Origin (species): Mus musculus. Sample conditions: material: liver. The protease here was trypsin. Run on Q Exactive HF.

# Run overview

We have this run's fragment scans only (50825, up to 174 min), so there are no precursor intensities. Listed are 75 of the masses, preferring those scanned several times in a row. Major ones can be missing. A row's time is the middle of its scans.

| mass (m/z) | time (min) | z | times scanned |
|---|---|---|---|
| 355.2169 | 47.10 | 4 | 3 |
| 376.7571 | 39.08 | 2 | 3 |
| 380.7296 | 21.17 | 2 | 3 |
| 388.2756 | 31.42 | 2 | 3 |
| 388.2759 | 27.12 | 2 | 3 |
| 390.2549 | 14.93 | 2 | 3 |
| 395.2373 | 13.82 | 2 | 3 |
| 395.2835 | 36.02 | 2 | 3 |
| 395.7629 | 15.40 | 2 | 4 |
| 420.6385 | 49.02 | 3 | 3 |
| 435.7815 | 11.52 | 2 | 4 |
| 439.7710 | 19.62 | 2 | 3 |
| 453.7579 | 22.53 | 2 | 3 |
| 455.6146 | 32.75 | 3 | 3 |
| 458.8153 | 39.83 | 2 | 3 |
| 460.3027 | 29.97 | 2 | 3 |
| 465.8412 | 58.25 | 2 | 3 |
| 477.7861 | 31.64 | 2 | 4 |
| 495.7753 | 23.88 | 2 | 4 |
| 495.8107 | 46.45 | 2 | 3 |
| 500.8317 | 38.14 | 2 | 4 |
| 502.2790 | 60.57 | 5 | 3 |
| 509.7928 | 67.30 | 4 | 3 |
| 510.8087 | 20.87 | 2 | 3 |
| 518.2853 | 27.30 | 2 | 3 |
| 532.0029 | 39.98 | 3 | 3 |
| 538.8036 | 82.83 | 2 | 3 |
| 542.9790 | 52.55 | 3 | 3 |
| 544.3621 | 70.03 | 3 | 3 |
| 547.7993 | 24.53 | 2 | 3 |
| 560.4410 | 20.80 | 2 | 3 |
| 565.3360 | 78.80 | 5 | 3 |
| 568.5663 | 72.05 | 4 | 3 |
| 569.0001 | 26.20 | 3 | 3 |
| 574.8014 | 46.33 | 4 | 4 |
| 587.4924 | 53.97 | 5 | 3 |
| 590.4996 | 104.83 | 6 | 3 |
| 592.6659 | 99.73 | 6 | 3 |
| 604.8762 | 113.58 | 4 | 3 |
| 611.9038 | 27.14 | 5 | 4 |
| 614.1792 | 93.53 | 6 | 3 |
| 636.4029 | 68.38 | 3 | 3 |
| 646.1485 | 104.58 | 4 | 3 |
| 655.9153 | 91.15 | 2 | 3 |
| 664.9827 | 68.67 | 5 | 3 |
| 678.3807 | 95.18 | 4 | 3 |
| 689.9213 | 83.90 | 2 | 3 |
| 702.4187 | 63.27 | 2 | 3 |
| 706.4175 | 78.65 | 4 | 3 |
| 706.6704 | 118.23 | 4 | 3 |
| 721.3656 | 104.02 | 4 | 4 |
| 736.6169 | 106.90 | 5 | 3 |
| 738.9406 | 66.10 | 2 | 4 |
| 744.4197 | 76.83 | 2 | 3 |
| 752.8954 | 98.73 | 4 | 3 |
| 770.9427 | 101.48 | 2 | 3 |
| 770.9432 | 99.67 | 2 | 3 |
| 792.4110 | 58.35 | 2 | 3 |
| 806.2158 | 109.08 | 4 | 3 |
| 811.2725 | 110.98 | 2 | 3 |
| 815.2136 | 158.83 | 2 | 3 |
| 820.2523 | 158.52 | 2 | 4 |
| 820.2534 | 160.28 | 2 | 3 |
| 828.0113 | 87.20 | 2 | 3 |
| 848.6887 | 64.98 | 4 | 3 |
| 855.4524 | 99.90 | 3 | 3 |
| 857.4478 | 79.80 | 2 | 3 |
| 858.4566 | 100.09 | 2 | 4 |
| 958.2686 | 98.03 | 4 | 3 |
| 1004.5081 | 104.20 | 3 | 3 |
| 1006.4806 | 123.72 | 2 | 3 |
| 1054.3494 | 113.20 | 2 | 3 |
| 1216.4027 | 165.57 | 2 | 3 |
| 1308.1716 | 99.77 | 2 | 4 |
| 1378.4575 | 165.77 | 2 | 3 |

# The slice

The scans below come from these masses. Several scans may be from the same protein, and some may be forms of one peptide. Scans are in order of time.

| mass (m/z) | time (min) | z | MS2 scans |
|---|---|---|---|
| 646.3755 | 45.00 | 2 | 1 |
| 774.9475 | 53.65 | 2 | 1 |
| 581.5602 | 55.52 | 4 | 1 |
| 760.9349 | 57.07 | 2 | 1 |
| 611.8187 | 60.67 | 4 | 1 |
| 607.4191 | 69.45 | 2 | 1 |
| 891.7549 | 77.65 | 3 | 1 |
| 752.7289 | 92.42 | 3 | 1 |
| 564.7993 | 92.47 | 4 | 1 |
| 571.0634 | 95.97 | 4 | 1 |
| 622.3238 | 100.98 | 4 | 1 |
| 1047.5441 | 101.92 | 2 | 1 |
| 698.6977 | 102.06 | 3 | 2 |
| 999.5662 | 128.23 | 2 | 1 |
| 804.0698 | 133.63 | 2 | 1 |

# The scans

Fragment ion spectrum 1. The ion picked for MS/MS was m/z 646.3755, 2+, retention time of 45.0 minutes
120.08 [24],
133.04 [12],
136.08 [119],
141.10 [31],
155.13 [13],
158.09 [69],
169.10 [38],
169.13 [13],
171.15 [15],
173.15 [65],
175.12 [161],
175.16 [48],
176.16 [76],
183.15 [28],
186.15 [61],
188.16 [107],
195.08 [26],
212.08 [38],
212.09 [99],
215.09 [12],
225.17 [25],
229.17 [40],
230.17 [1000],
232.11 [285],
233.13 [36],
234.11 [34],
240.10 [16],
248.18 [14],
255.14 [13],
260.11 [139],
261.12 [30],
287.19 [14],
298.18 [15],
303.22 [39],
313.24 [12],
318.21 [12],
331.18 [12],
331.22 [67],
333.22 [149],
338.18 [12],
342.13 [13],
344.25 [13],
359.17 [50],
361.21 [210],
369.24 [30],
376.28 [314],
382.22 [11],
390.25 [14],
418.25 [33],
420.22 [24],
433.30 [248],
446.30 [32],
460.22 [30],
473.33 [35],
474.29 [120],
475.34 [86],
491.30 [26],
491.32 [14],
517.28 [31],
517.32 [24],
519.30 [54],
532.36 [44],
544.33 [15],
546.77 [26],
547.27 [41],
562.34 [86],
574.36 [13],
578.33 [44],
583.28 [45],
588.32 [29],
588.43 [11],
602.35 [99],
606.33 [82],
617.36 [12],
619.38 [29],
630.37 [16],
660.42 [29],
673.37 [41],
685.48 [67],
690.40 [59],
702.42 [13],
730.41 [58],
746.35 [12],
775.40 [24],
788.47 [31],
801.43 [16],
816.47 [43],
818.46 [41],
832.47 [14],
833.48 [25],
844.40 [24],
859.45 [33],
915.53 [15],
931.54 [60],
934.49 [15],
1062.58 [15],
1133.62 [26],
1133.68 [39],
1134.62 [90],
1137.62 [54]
Best match: [+229.1629]-MLQQEGK[+229.1629] (0.99)
Source protein: Pyrroline-5-carboxylate reductase 3 (Pycr3, Q9DCC4)
Annotated peaks: 230.17 [cleaved tag]; 333.22 [a1]; 361.21 [b1]; 376.28 [y1]; 433.30 [y2]; 446.30 [a2]; 474.29 [b2]; 544.33 [y3-18]; 562.34 [y3]; 574.36 [a3]; 602.35 [b3]; 673.37 [y4-17]; 690.40 [y4]; 702.42 [a4]; 730.41 [b4]; 801.43 [y5-17]; 818.46 [y5]; 859.45 [b5]; 931.54 [y6]
Likely co-fragmented peptide: [+229.1629]-TSTSPIVK[+229.1629]/2 at m/z 645.90, with 418.25 [b2]; 475.34 [y2]; 519.30 [b3]; 588.43 [y3]; 606.33 [b4]; 685.48 [y4]; 816.47 [b6]; 915.53 [b7]

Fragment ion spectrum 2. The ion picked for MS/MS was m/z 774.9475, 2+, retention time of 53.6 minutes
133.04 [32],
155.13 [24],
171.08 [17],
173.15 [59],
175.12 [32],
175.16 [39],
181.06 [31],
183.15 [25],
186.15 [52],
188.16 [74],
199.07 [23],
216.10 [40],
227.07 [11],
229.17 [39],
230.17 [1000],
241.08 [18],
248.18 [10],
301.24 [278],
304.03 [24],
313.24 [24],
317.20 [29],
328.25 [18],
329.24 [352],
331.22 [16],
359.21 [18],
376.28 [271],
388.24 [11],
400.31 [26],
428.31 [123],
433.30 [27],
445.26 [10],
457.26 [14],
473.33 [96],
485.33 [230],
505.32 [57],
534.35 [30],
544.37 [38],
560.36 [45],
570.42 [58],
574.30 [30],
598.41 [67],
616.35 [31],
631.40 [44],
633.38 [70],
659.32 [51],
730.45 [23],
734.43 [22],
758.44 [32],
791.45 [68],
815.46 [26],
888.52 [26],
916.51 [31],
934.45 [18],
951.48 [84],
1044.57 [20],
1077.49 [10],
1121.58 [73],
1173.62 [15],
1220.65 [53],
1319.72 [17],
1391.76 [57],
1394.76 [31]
Best match: [+229.1629]-VVGIC[+57.0215]GTQEK[+229.1629] (0.99)
Source protein: Prostaglandin reductase 2 (Ptgr2, Q8VDQ1)
Annotated peaks: 133.04 [imm C(cam)]; 230.17 [cleaved tag]; 301.24 [a1]; 329.24 [b1]; 376.28 [y1]; 400.31 [a2]; 428.31 [b2]; 485.33 [b3]; 505.32 [y2]; 570.42 [a4]; 598.41 [b4]; 616.35 [y3-17]; 633.38 [y3]; 730.45 [a5]; 734.43 [y4]; 758.44 [b5]; 791.45 [y5]; 815.46 [b6]; 888.52 [a7]; 916.51 [b7]; 934.45 [y6-17]; 951.48 [y6]; 1044.57 [b8]; 1121.58 [y8]; 1173.62 [b9]; 1220.65 [y9]

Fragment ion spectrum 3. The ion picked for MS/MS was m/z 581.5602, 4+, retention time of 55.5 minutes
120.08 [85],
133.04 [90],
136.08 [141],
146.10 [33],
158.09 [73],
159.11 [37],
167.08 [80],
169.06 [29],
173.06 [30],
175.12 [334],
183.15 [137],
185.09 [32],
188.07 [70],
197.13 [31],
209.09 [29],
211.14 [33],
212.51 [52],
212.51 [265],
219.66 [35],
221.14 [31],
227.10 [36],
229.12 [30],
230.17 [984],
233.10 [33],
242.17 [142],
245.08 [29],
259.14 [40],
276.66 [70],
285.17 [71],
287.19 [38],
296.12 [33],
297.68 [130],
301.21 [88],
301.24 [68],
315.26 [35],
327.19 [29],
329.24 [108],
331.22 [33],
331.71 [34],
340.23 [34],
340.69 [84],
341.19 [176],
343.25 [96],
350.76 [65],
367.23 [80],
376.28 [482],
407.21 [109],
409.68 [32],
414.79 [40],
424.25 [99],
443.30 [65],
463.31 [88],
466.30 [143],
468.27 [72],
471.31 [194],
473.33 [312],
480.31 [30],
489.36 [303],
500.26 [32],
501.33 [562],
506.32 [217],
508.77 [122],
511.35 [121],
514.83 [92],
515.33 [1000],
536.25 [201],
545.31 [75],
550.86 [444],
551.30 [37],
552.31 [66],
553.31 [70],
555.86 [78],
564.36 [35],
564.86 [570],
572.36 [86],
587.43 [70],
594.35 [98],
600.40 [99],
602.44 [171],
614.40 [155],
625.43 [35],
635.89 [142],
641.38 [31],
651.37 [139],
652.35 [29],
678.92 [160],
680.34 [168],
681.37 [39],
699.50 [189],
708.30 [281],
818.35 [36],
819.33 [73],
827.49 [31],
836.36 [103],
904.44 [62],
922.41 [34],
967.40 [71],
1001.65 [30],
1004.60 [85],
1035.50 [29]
Best match: [+229.1629]-K[+229.1629]IQGGSVVEMQGDEMTR (0.99)
Source protein: Isocitrate dehydrogenase [NADP] cytoplasmic (Idh1, O88844)
Annotated peaks: 158.09 [y1-17]; 175.12 [y1]; 230.17 [cleaved tag]; 259.14 [y2-17]; 350.76 [b2^2+]; 407.21 [y3]; 409.68 [y7-18^2+]; 414.79 [b3^2+]; 443.30 [b4^2+]; 506.32 [b6-18^2+]; 515.33 [b6^2+]; 536.25 [y4]; 555.86 [b7-18^2+]; 564.86 [b7^2+]; 587.43 [b1]; 614.40 [b8^2+]; 678.92 [b9^2+]; 708.30 [y6]; 818.35 [y7-18]; 819.33 [y7-17]; 836.36 [y7]; 967.40 [y8]

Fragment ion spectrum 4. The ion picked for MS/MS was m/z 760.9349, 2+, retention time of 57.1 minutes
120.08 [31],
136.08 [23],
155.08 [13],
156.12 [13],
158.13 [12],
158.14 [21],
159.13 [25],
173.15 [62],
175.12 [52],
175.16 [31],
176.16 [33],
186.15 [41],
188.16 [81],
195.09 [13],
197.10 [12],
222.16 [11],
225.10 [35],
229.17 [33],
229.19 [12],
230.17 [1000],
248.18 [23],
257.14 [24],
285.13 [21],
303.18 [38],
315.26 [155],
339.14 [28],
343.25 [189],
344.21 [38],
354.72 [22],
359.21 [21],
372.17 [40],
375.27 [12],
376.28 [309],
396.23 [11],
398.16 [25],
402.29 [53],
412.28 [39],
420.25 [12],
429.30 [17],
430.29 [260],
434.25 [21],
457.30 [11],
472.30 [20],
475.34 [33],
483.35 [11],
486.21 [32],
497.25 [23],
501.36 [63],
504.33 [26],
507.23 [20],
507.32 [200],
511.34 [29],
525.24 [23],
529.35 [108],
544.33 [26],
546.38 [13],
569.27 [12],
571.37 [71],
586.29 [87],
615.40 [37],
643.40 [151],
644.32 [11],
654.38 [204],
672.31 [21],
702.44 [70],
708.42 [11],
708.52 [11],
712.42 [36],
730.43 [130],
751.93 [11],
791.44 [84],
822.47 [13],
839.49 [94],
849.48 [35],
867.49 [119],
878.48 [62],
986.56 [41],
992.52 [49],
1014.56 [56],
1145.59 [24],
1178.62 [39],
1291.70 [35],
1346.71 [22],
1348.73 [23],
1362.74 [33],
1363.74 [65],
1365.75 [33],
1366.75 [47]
Best match: [+229.1629]-LSVNSHFMK[+229.1629] (0.99)
Source protein: Acyl carrier protein, mitochondrial (Ndufab1, Q9CR21)
Annotated peaks: 120.08 [imm F]; 197.10 [int SH-28]; 225.10 [int SH]; 230.17 [cleaved tag]; 257.14 [int HF-28]; 285.13 [int HF]; 315.26 [a1]; 339.14 [int NSH]; 343.25 [b1]; 372.17 [int SHF]; 376.28 [y1]; 396.23 [y4^2+]; 402.29 [a2]; 412.28 [b2-18]; 430.29 [b2]; 434.25 [b6^2+]; 486.21 [int NSHF]; 501.36 [a3]; 507.32 [y2]; 511.34 [b3-18]; 529.35 [b3]; 615.40 [a4]; 643.40 [b4]; 654.38 [y3]; 702.44 [a5]; 712.42 [b5-18]; 730.43 [b5]; 751.93 [p-18^2+]; 791.44 [y4]; 839.49 [a6]; 849.48 [b6-18]; 867.49 [b6]; 878.48 [y5]; 986.56 [a7]; 992.52 [y6]; 1014.56 [b7]; 1145.59 [b8]; 1178.62 [y8]

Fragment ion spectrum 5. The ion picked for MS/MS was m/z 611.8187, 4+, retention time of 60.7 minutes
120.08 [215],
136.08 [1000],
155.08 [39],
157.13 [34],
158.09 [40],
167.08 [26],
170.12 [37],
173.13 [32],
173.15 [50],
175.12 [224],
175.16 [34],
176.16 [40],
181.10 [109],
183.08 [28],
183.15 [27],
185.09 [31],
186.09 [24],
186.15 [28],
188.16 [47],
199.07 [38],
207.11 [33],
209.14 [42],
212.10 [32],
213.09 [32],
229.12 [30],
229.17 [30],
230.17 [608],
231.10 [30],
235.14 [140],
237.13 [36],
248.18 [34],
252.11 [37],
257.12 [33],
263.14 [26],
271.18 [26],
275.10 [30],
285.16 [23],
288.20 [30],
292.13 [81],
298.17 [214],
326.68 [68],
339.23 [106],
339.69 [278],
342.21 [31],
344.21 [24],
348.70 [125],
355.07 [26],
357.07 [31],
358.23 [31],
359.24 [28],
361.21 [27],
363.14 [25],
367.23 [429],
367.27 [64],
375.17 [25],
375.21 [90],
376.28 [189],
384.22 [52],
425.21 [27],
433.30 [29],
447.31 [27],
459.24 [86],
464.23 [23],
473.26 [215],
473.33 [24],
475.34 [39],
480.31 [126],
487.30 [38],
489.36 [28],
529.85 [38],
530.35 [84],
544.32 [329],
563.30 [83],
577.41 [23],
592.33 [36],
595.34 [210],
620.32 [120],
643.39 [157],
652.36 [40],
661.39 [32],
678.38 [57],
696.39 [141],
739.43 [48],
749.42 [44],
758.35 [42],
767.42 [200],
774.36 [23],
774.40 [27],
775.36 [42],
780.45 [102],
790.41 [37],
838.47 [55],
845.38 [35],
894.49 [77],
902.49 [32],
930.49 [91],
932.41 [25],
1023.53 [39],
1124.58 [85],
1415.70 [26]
Best match: [+229.1629]-HIDTAYVYQTENHVGQAIR (0.99)
Source protein: Aldo-keto reductase family 1, member C19 (Akr1c19, G3X9Y6)
Annotated peaks: 136.08 [imm Y]; 158.09 [y1-17]; 175.12 [y1]; 186.09 [int GQ]; 209.14 [int HV-28]; 213.09 [int TE-18]; 229.12 [int ID]; 230.17 [cleaved tag]; 231.10 [int TE]; 235.14 [int YV-28]; 237.13 [int HV]; 252.11 [int NH]; 257.12 [int GQA]; 263.14 [int YV]; 271.18 [y2-17]; 285.16 [int VGQ]; 288.20 [y2]; 292.13 [int YQ]; 298.17 [b3^2+]; 339.23 [a1]; 339.69 [b4-18^2+]; 342.21 [y3-17]; 348.70 [b4^2+]; 359.24 [y3]; 367.23 [b1]; 375.21 [b5-18^2+]; 384.22 [b5^2+]; 480.31 [b2]; 487.30 [y4]; 544.32 [y5]; 595.34 [b3]; 643.39 [y6]; 678.38 [b4-18]; 696.39 [b4]; 739.43 [a5]; 749.42 [b5-18]; 767.42 [b5]; 780.45 [y7]; 894.49 [y8]; 902.49 [a6]; 930.49 [b6]; 1023.53 [y9]; 1124.58 [y10]; 1415.70 [y12]

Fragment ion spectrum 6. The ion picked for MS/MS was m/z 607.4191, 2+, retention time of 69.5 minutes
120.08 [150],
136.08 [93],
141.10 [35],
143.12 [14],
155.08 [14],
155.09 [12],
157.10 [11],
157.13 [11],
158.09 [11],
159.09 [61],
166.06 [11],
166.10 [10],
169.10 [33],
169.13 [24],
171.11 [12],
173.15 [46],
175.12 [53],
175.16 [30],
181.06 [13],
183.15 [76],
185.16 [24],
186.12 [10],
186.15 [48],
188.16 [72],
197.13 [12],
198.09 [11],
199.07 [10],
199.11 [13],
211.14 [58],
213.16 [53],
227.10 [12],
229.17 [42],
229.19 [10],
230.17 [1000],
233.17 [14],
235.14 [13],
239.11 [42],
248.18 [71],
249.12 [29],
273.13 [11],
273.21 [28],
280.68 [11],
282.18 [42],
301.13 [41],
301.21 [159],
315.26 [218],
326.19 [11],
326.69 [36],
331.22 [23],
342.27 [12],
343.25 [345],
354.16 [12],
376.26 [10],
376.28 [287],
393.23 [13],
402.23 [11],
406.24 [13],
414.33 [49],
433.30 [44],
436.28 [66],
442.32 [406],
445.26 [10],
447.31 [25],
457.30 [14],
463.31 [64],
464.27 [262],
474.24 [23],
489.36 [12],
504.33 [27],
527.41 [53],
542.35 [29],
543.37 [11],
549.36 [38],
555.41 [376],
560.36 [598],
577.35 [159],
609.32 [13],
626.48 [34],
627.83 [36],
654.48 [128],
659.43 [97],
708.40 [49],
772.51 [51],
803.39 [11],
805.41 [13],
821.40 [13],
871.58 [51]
Best match: [+229.1629]-IVLVPSK[+229.1629] (0.98)
Source protein: Sterol 26-hydroxylase, mitochondrial (Cyp27a1, Q9DBG1) (or a close relative)
Annotated peaks: 169.13 [int VP-28]; 185.16 [int VL-28]; 197.13 [int VP]; 213.16 [int VL]; 230.17 [cleaved tag]; 315.26 [a1]; 343.25 [b1]; 376.28 [y1]; 414.33 [a2]; 442.32 [b2]; 463.31 [y2]; 527.41 [a3]; 542.35 [y3-18]; 555.41 [b3]; 560.36 [y3]; 626.48 [a4]; 654.48 [b4]; 659.43 [y4]; 772.51 [y5]; 871.58 [y6]

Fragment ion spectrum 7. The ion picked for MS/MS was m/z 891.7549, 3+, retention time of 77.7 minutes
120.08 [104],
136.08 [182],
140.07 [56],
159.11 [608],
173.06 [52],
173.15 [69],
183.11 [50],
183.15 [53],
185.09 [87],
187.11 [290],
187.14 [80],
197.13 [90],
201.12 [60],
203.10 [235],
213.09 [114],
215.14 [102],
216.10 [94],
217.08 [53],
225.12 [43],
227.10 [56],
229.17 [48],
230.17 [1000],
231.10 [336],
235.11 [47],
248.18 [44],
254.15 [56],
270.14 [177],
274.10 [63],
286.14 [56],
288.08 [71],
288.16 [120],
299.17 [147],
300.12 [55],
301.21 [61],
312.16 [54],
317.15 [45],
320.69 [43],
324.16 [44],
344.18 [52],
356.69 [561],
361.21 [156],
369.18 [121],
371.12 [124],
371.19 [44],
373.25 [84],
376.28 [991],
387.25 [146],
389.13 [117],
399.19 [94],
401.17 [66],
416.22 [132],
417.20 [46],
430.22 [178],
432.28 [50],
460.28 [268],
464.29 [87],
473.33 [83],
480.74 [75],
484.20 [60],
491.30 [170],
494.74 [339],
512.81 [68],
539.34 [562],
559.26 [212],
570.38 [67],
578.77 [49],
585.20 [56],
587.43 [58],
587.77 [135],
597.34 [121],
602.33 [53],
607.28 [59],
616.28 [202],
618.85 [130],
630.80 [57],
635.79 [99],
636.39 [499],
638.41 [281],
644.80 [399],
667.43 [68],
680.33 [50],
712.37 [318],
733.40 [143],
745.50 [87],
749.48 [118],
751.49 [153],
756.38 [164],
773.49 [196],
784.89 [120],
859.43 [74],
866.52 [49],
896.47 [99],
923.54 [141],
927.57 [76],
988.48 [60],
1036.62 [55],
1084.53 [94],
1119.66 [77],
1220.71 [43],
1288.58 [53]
Best match: [+229.1629]-MVHDFEEGGGVAMGMYNQDK[+229.1629] (0.99)
Source protein: Isocitrate dehydrogenase [NADP] cytoplasmic (Idh1, O88844)
Annotated peaks: 120.08 [imm F]; 136.08 [imm Y]; 230.17 [cleaved tag]; 299.17 [b3^2+]; 356.69 [b4^2+]; 361.21 [b1]; 376.28 [y1]; 430.22 [b5^2+]; 432.28 [a2]; 460.28 [b2]; 491.30 [y2]; 494.74 [b6^2+]; 559.26 [b7^2+]; 578.77 [b8-18^2+]; 587.77 [b8^2+]; 597.34 [b3]; 602.33 [y3-17]; 607.28 [b9-18^2+]; 616.28 [b9^2+]; 635.79 [b10-18^2+]; 644.80 [b10^2+]; 712.37 [b4]; 733.40 [y4]; 859.43 [b5]; 896.47 [y5]; 988.48 [b6]; 1084.53 [y7]; 1288.58 [b10]

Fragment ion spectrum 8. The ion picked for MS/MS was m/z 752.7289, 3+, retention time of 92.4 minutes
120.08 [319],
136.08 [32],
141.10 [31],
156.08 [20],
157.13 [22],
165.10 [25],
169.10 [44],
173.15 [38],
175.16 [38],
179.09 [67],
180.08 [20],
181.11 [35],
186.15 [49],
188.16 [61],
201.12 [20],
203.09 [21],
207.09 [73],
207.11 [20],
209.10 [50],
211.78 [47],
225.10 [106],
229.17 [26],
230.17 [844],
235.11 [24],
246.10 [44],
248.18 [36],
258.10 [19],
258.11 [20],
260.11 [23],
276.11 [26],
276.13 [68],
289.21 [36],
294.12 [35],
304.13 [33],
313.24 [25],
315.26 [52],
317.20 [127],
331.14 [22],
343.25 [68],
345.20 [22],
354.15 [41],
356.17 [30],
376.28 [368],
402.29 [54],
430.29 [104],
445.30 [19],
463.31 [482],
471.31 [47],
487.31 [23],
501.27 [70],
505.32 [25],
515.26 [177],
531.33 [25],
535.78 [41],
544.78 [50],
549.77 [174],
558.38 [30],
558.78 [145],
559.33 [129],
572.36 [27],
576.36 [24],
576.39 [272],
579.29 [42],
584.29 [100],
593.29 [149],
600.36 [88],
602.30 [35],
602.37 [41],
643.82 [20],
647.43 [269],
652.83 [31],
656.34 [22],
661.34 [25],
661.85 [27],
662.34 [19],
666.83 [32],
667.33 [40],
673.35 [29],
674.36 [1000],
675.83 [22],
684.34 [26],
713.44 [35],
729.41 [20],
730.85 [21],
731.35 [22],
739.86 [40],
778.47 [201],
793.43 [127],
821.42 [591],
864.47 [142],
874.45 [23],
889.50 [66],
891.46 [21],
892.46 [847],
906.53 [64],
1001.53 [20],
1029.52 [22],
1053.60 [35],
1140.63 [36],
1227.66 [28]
Best match: [+229.1629]-SIEDFAHSSFQMALSK[+229.1629] (0.99)
Source protein: Isocitrate dehydrogenase [NADP] cytoplasmic (Idh1, O88844)
Annotated peaks: 120.08 [imm F]; 181.11 [int AH-28]; 201.12 [int LS]; 203.09 [int MA]; 207.09 [int HS-18]; 207.11 [int SF-28]; 209.10 [int AH]; 225.10 [int HS]; 230.17 [cleaved tag]; 235.11 [int SF]; 260.11 [int QM]; 276.13 [int FQ]; 289.21 [a1]; 317.20 [b1]; 331.14 [int QMA]; 356.17 [int FAH]; 376.28 [y1]; 402.29 [a2]; 430.29 [b2]; 445.30 [y2-18]; 463.31 [y2]; 515.26 [b7^2+]; 531.33 [a3]; 549.77 [b8-18^2+]; 558.38 [y3-18]; 558.78 [b8^2+]; 559.33 [b3]; 576.39 [y3]; 593.29 [b9-18^2+]; 602.30 [b9^2+]; 647.43 [y4]; 656.34 [b4-18]; 666.83 [b10-18^2+]; 667.33 [b10-18^2+ 13C]; 674.36 [b4]; 675.83 [b10^2+]; 730.85 [b11-18^2+]; 731.35 [b11-18^2+ 13C]; 739.86 [b11^2+]; 778.47 [y5]; 793.43 [a5]; 821.42 [b5]; 864.47 [a6]; 874.45 [b6-18]; 889.50 [y6-17]; 892.46 [b6]; 906.53 [y6]; 1001.53 [a7]; 1029.52 [b7]; 1053.60 [y7]; 1140.63 [y8]; 1227.66 [y9]

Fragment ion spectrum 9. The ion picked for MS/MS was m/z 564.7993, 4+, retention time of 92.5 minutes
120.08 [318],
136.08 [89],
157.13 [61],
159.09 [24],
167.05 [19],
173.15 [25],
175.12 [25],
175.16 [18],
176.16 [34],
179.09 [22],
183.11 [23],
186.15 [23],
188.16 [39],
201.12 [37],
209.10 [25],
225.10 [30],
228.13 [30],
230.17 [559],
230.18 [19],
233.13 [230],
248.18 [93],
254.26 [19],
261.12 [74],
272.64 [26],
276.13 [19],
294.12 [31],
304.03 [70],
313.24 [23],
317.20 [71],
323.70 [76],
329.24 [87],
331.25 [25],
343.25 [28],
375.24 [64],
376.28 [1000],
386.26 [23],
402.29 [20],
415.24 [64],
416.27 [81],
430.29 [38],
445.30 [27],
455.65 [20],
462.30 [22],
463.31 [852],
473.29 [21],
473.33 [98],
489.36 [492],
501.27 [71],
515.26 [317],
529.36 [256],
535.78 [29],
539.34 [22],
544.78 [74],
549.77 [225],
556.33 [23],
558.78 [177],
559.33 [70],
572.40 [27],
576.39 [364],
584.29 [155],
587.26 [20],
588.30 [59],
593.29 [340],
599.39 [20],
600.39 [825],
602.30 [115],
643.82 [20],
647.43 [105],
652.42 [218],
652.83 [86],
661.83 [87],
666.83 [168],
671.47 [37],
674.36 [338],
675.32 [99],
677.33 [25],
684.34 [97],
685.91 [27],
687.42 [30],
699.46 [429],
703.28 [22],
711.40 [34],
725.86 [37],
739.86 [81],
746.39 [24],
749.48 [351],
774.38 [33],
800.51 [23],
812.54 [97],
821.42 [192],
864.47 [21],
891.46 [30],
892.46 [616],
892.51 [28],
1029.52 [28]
Same neutral mass as scan 8, at another charge and at about the same time. The peaks in common include that scan's b7^2+, b8^2+, b9^2+, b11^2+, y1, y2, y3 and y4.
Best match: [+229.1629]-SIEDFAHSSFQMALSK[+229.1629] (0.99)
Source protein: Isocitrate dehydrogenase [NADP] cytoplasmic (Idh1, O88844)
Annotated peaks: 120.08 [imm F]; 183.11 [int LS-18]; 201.12 [int LS]; 209.10 [int AH]; 225.10 [int HS]; 230.17 [cleaved tag]; 276.13 [int FQ]; 317.20 [b1]; 376.28 [y1]; 402.29 [a2]; 430.29 [b2]; 445.30 [y2-18]; 463.31 [y2]; 515.26 [b7^2+]; 549.77 [b8-18^2+]; 558.78 [b8^2+]; 559.33 [b3]; 576.39 [y3]; 593.29 [b9-18^2+]; 602.30 [b9^2+]; 647.43 [y4]; 666.83 [b10-18^2+]; 674.36 [b4]; 739.86 [b11^2+]; 821.42 [b5]; 864.47 [a6]; 892.46 [b6]; 1029.52 [b7]

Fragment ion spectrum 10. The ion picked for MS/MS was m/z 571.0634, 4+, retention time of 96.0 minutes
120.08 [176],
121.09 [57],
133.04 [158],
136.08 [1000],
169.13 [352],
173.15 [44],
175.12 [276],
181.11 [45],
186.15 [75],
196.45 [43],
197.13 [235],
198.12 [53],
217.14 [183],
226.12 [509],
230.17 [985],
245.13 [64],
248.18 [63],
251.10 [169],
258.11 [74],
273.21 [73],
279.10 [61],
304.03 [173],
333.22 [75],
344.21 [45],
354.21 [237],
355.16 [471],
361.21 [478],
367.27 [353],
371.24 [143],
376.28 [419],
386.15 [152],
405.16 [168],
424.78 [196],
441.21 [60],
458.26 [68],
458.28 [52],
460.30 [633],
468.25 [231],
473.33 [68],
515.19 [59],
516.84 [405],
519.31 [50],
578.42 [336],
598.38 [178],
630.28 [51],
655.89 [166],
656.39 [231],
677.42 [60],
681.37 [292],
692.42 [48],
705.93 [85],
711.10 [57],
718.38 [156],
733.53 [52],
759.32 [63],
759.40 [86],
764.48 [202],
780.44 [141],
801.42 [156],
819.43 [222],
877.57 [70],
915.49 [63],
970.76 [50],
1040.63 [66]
Best match: LMC[+57.0215]PQEIVDYIADK[+229.1629]K[+229.1629] (0.99)
Source protein: Acyl carrier protein, mitochondrial (Ndufab1, Q9CR21)
Annotated peaks: 133.04 [imm C(cam)]; 136.08 [imm Y]; 217.14 [a2]; 230.17 [cleaved tag]; 245.13 [b2]; 355.16 [int PQE]; 367.27 [y2^2+]; 376.28 [y1]; 386.15 [int C[+57.0215]PQ]; 405.16 [b3]; 424.78 [y3^2+]; 460.30 [y4^2+]; 468.25 [int PQEI]; 515.19 [int C[+57.0215]PQE]; 516.84 [y5^2+]; 598.38 [y6^2+]; 630.28 [b5]; 655.89 [y7^2+]; 656.39 [y7^2+ 13C]; 733.53 [y2]; 759.32 [b6]

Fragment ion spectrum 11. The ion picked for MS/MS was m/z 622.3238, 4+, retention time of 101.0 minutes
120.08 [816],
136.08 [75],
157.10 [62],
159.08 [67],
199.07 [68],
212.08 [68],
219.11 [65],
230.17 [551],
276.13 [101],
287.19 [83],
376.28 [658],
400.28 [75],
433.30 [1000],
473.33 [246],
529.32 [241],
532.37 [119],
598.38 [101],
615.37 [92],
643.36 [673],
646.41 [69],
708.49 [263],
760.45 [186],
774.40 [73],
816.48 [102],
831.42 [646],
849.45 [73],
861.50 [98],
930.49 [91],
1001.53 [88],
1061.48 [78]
Best match: [+229.1629]-GLENMGVAFQSMMTGGNVGK[+229.1629] (0.99)
Source protein: Prostaglandin reductase 2 (Ptgr2, Q8VDQ1)
Annotated peaks: 120.08 [imm F]; 157.10 [int GV]; 159.08 [int TG]; 219.11 [int AF]; 230.17 [cleaved tag]; 276.13 [int FQ]; 287.19 [b1]; 376.28 [y1]; 400.28 [b2]; 433.30 [y2]; 529.32 [b3]; 532.37 [y3]; 615.37 [a4]; 643.36 [b4]; 646.41 [y4]; 760.45 [y6]; 774.40 [b5]; 831.42 [b6]; 861.50 [y7]; 930.49 [b7]; 1001.53 [b8]

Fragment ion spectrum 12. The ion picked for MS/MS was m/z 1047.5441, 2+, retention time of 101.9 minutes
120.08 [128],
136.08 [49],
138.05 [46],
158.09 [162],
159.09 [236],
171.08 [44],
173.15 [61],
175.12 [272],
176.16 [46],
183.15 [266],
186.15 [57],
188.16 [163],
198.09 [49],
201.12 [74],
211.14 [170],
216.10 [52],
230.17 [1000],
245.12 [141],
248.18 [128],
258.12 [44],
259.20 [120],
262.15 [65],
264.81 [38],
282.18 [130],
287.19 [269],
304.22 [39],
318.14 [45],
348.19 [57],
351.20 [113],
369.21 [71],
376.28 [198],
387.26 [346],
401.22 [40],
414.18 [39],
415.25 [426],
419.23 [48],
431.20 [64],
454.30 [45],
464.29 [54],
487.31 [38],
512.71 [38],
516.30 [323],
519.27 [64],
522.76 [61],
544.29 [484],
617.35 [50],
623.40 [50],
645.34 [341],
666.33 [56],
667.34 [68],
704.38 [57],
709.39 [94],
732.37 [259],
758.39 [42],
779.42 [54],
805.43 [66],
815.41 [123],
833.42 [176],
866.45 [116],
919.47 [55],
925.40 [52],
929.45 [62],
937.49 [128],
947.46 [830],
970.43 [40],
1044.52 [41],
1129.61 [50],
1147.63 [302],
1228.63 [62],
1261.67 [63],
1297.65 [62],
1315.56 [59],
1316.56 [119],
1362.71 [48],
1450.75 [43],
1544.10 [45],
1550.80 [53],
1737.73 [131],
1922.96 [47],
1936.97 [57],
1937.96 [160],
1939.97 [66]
Best match: [+229.1629]-GQETSTNPIASIFAWSR (0.99)
Source protein: Isocitrate dehydrogenase [NADP] cytoplasmic (Idh1, O88844)
Annotated peaks: 120.08 [imm F]; 158.09 [y1-17]; 159.09 [imm W]; 175.12 [y1]; 183.15 [int PI-28]; 198.09 [int TN-18]; 201.12 [int SI]; 211.14 [int PI]; 216.10 [int TN]; 230.17 [cleaved tag]; 245.12 [y2-17]; 258.12 [int AW]; 259.20 [a1]; 262.15 [y2]; 282.18 [int PIA]; 287.19 [b1]; 348.19 [int SIF]; 369.21 [int PIAS]; 387.26 [a2]; 415.25 [b2]; 419.23 [int ASIF]; 431.20 [y3-17]; 516.30 [a3]; 519.27 [y4]; 544.29 [b3]; 617.35 [a4]; 645.34 [b4]; 666.33 [y5]; 704.38 [a5]; 732.37 [b5]; 779.42 [y6]; 805.43 [a6]; 815.41 [b6-18]; 833.42 [b6]; 866.45 [y7]; 919.47 [a7]; 929.45 [b7-18]; 937.49 [y8]; 947.46 [b7]; 1044.52 [b8]; 1129.61 [y10-18]; 1147.63 [y10]; 1228.63 [b10]; 1261.67 [y11]; 1297.65 [b11-18]; 1362.71 [y12]; 1550.80 [y14]

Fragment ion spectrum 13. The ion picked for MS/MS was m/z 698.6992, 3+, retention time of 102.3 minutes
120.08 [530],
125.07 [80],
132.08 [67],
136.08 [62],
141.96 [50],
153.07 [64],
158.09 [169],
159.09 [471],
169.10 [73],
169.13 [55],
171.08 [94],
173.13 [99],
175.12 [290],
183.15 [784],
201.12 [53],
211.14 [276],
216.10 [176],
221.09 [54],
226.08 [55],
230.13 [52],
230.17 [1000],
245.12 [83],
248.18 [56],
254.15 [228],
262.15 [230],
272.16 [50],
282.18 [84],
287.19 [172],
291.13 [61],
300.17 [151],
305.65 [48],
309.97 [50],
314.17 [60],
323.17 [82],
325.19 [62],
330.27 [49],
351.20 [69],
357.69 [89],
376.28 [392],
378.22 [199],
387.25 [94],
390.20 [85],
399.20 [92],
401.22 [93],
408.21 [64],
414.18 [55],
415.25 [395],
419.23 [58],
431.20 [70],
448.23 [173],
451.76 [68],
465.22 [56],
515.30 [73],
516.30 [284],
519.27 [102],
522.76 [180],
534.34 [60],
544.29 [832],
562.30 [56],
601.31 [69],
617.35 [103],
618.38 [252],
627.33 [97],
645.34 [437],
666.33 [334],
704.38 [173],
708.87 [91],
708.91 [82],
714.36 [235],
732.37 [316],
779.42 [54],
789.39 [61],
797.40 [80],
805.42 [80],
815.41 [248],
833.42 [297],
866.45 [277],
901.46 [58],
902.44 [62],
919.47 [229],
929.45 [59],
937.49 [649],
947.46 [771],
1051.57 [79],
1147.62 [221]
Same neutral mass as scan 12, in a different charge state and at about the same time. Shared peaks include scan 12's y1, y2, y4, y5, y6, y7, y8 and y10.
Best match: [+229.1629]-GQETSTNPIASIFAWSR (0.99)
Source protein: Isocitrate dehydrogenase [NADP] cytoplasmic (Idh1, O88844)
Annotated peaks: 120.08 [imm F]; 158.09 [y1-17]; 159.09 [imm W]; 173.13 [int SI-28]; 175.12 [y1]; 183.15 [int PI-28]; 201.12 [int SI]; 211.14 [int PI]; 216.10 [int TN]; 230.17 [cleaved tag]; 245.12 [y2-17]; 254.15 [int IAS-18]; 262.15 [y2]; 272.16 [int IAS]; 282.18 [int PIA]; 287.19 [b1]; 325.19 [int NPI]; 387.25 [a2]; 415.25 [b2]; 419.23 [int ASIF]; 431.20 [y3-17]; 448.23 [y3]; 516.30 [a3]; 519.27 [y4]; 544.29 [b3]; 617.35 [a4]; 627.33 [b4-18]; 645.34 [b4]; 666.33 [y5]; 704.38 [a5]; 714.36 [b5-18]; 732.37 [b5]; 779.42 [y6]; 805.42 [a6]; 815.41 [b6-18]; 833.42 [b6]; 866.45 [y7]; 919.47 [y8-18]; 929.45 [b7-18]; 937.49 [y8]; 947.46 [b7]; 1147.62 [y10]

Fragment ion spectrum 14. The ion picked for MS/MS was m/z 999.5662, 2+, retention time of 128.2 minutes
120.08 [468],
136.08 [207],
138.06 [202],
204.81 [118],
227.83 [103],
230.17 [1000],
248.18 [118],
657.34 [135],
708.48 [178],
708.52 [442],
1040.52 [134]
Best match: unidentified

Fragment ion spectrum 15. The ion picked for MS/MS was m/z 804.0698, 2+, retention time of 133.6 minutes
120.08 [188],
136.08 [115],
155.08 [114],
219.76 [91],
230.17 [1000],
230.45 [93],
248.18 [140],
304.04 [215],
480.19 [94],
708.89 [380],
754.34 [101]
Best match: unknown

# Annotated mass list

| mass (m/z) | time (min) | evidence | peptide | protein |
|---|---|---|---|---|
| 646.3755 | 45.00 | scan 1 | [+229.1629]-MLQQEGK[+229.1629] | Pycr3 |
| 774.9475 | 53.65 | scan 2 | [+229.1629]-VVGIC[+57.0215]GTQEK[+229.1629] | Ptgr2 |
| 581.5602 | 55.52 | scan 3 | [+229.1629]-K[+229.1629]IQGGSVVEMQGDEMTR | Idh1 |
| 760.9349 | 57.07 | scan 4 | [+229.1629]-LSVNSHFMK[+229.1629] | Ndufab1 |
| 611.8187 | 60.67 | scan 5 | [+229.1629]-HIDTAYVYQTENHVGQAIR | Akr1c19 |
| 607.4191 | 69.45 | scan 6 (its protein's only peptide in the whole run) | [+229.1629]-IVLVPSK[+229.1629] | Cyp27a1 (or a close relative) (rests on one peptide) |
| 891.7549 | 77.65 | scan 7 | [+229.1629]-MVHDFEEGGGVAMGMYNQDK[+229.1629] | Idh1 |
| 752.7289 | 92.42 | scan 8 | [+229.1629]-SIEDFAHSSFQMALSK[+229.1629] | Idh1 |
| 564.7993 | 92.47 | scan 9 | [+229.1629]-SIEDFAHSSFQMALSK[+229.1629] | Idh1 |
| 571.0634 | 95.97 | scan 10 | LMC[+57.0215]PQEIVDYIADK[+229.1629]K[+229.1629] | Ndufab1 |
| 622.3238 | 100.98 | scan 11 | [+229.1629]-GLENMGVAFQSMMTGGNVGK[+229.1629] | Ptgr2 |
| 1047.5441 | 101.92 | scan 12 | [+229.1629]-GQETSTNPIASIFAWSR | Idh1 |
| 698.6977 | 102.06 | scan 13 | [+229.1629]-GQETSTNPIASIFAWSR | Idh1 |
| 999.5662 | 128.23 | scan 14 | unassigned | - |
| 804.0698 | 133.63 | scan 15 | unassigned | - |

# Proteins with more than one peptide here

- Scans 2 and 11: 2 peptides of Prostaglandin reductase 2 (Ptgr2, Q8VDQ1). These scans cover residues 183-192 and 321-340 of its 351 residues.
- Scans 3, 7, 8, 9, 12 and 13: 4 peptides of Isocitrate dehydrogenase [NADP] cytoplasmic (Idh1, O88844). These scans cover residues 4-20, 168-203 and 322-338 of its 414 residues.
- Scans 4 and 10: 2 peptides of Acyl carrier protein, mitochondrial (Ndufab1, Q9CR21). These scans cover residues 98-106 and 138-152 of its 156 residues.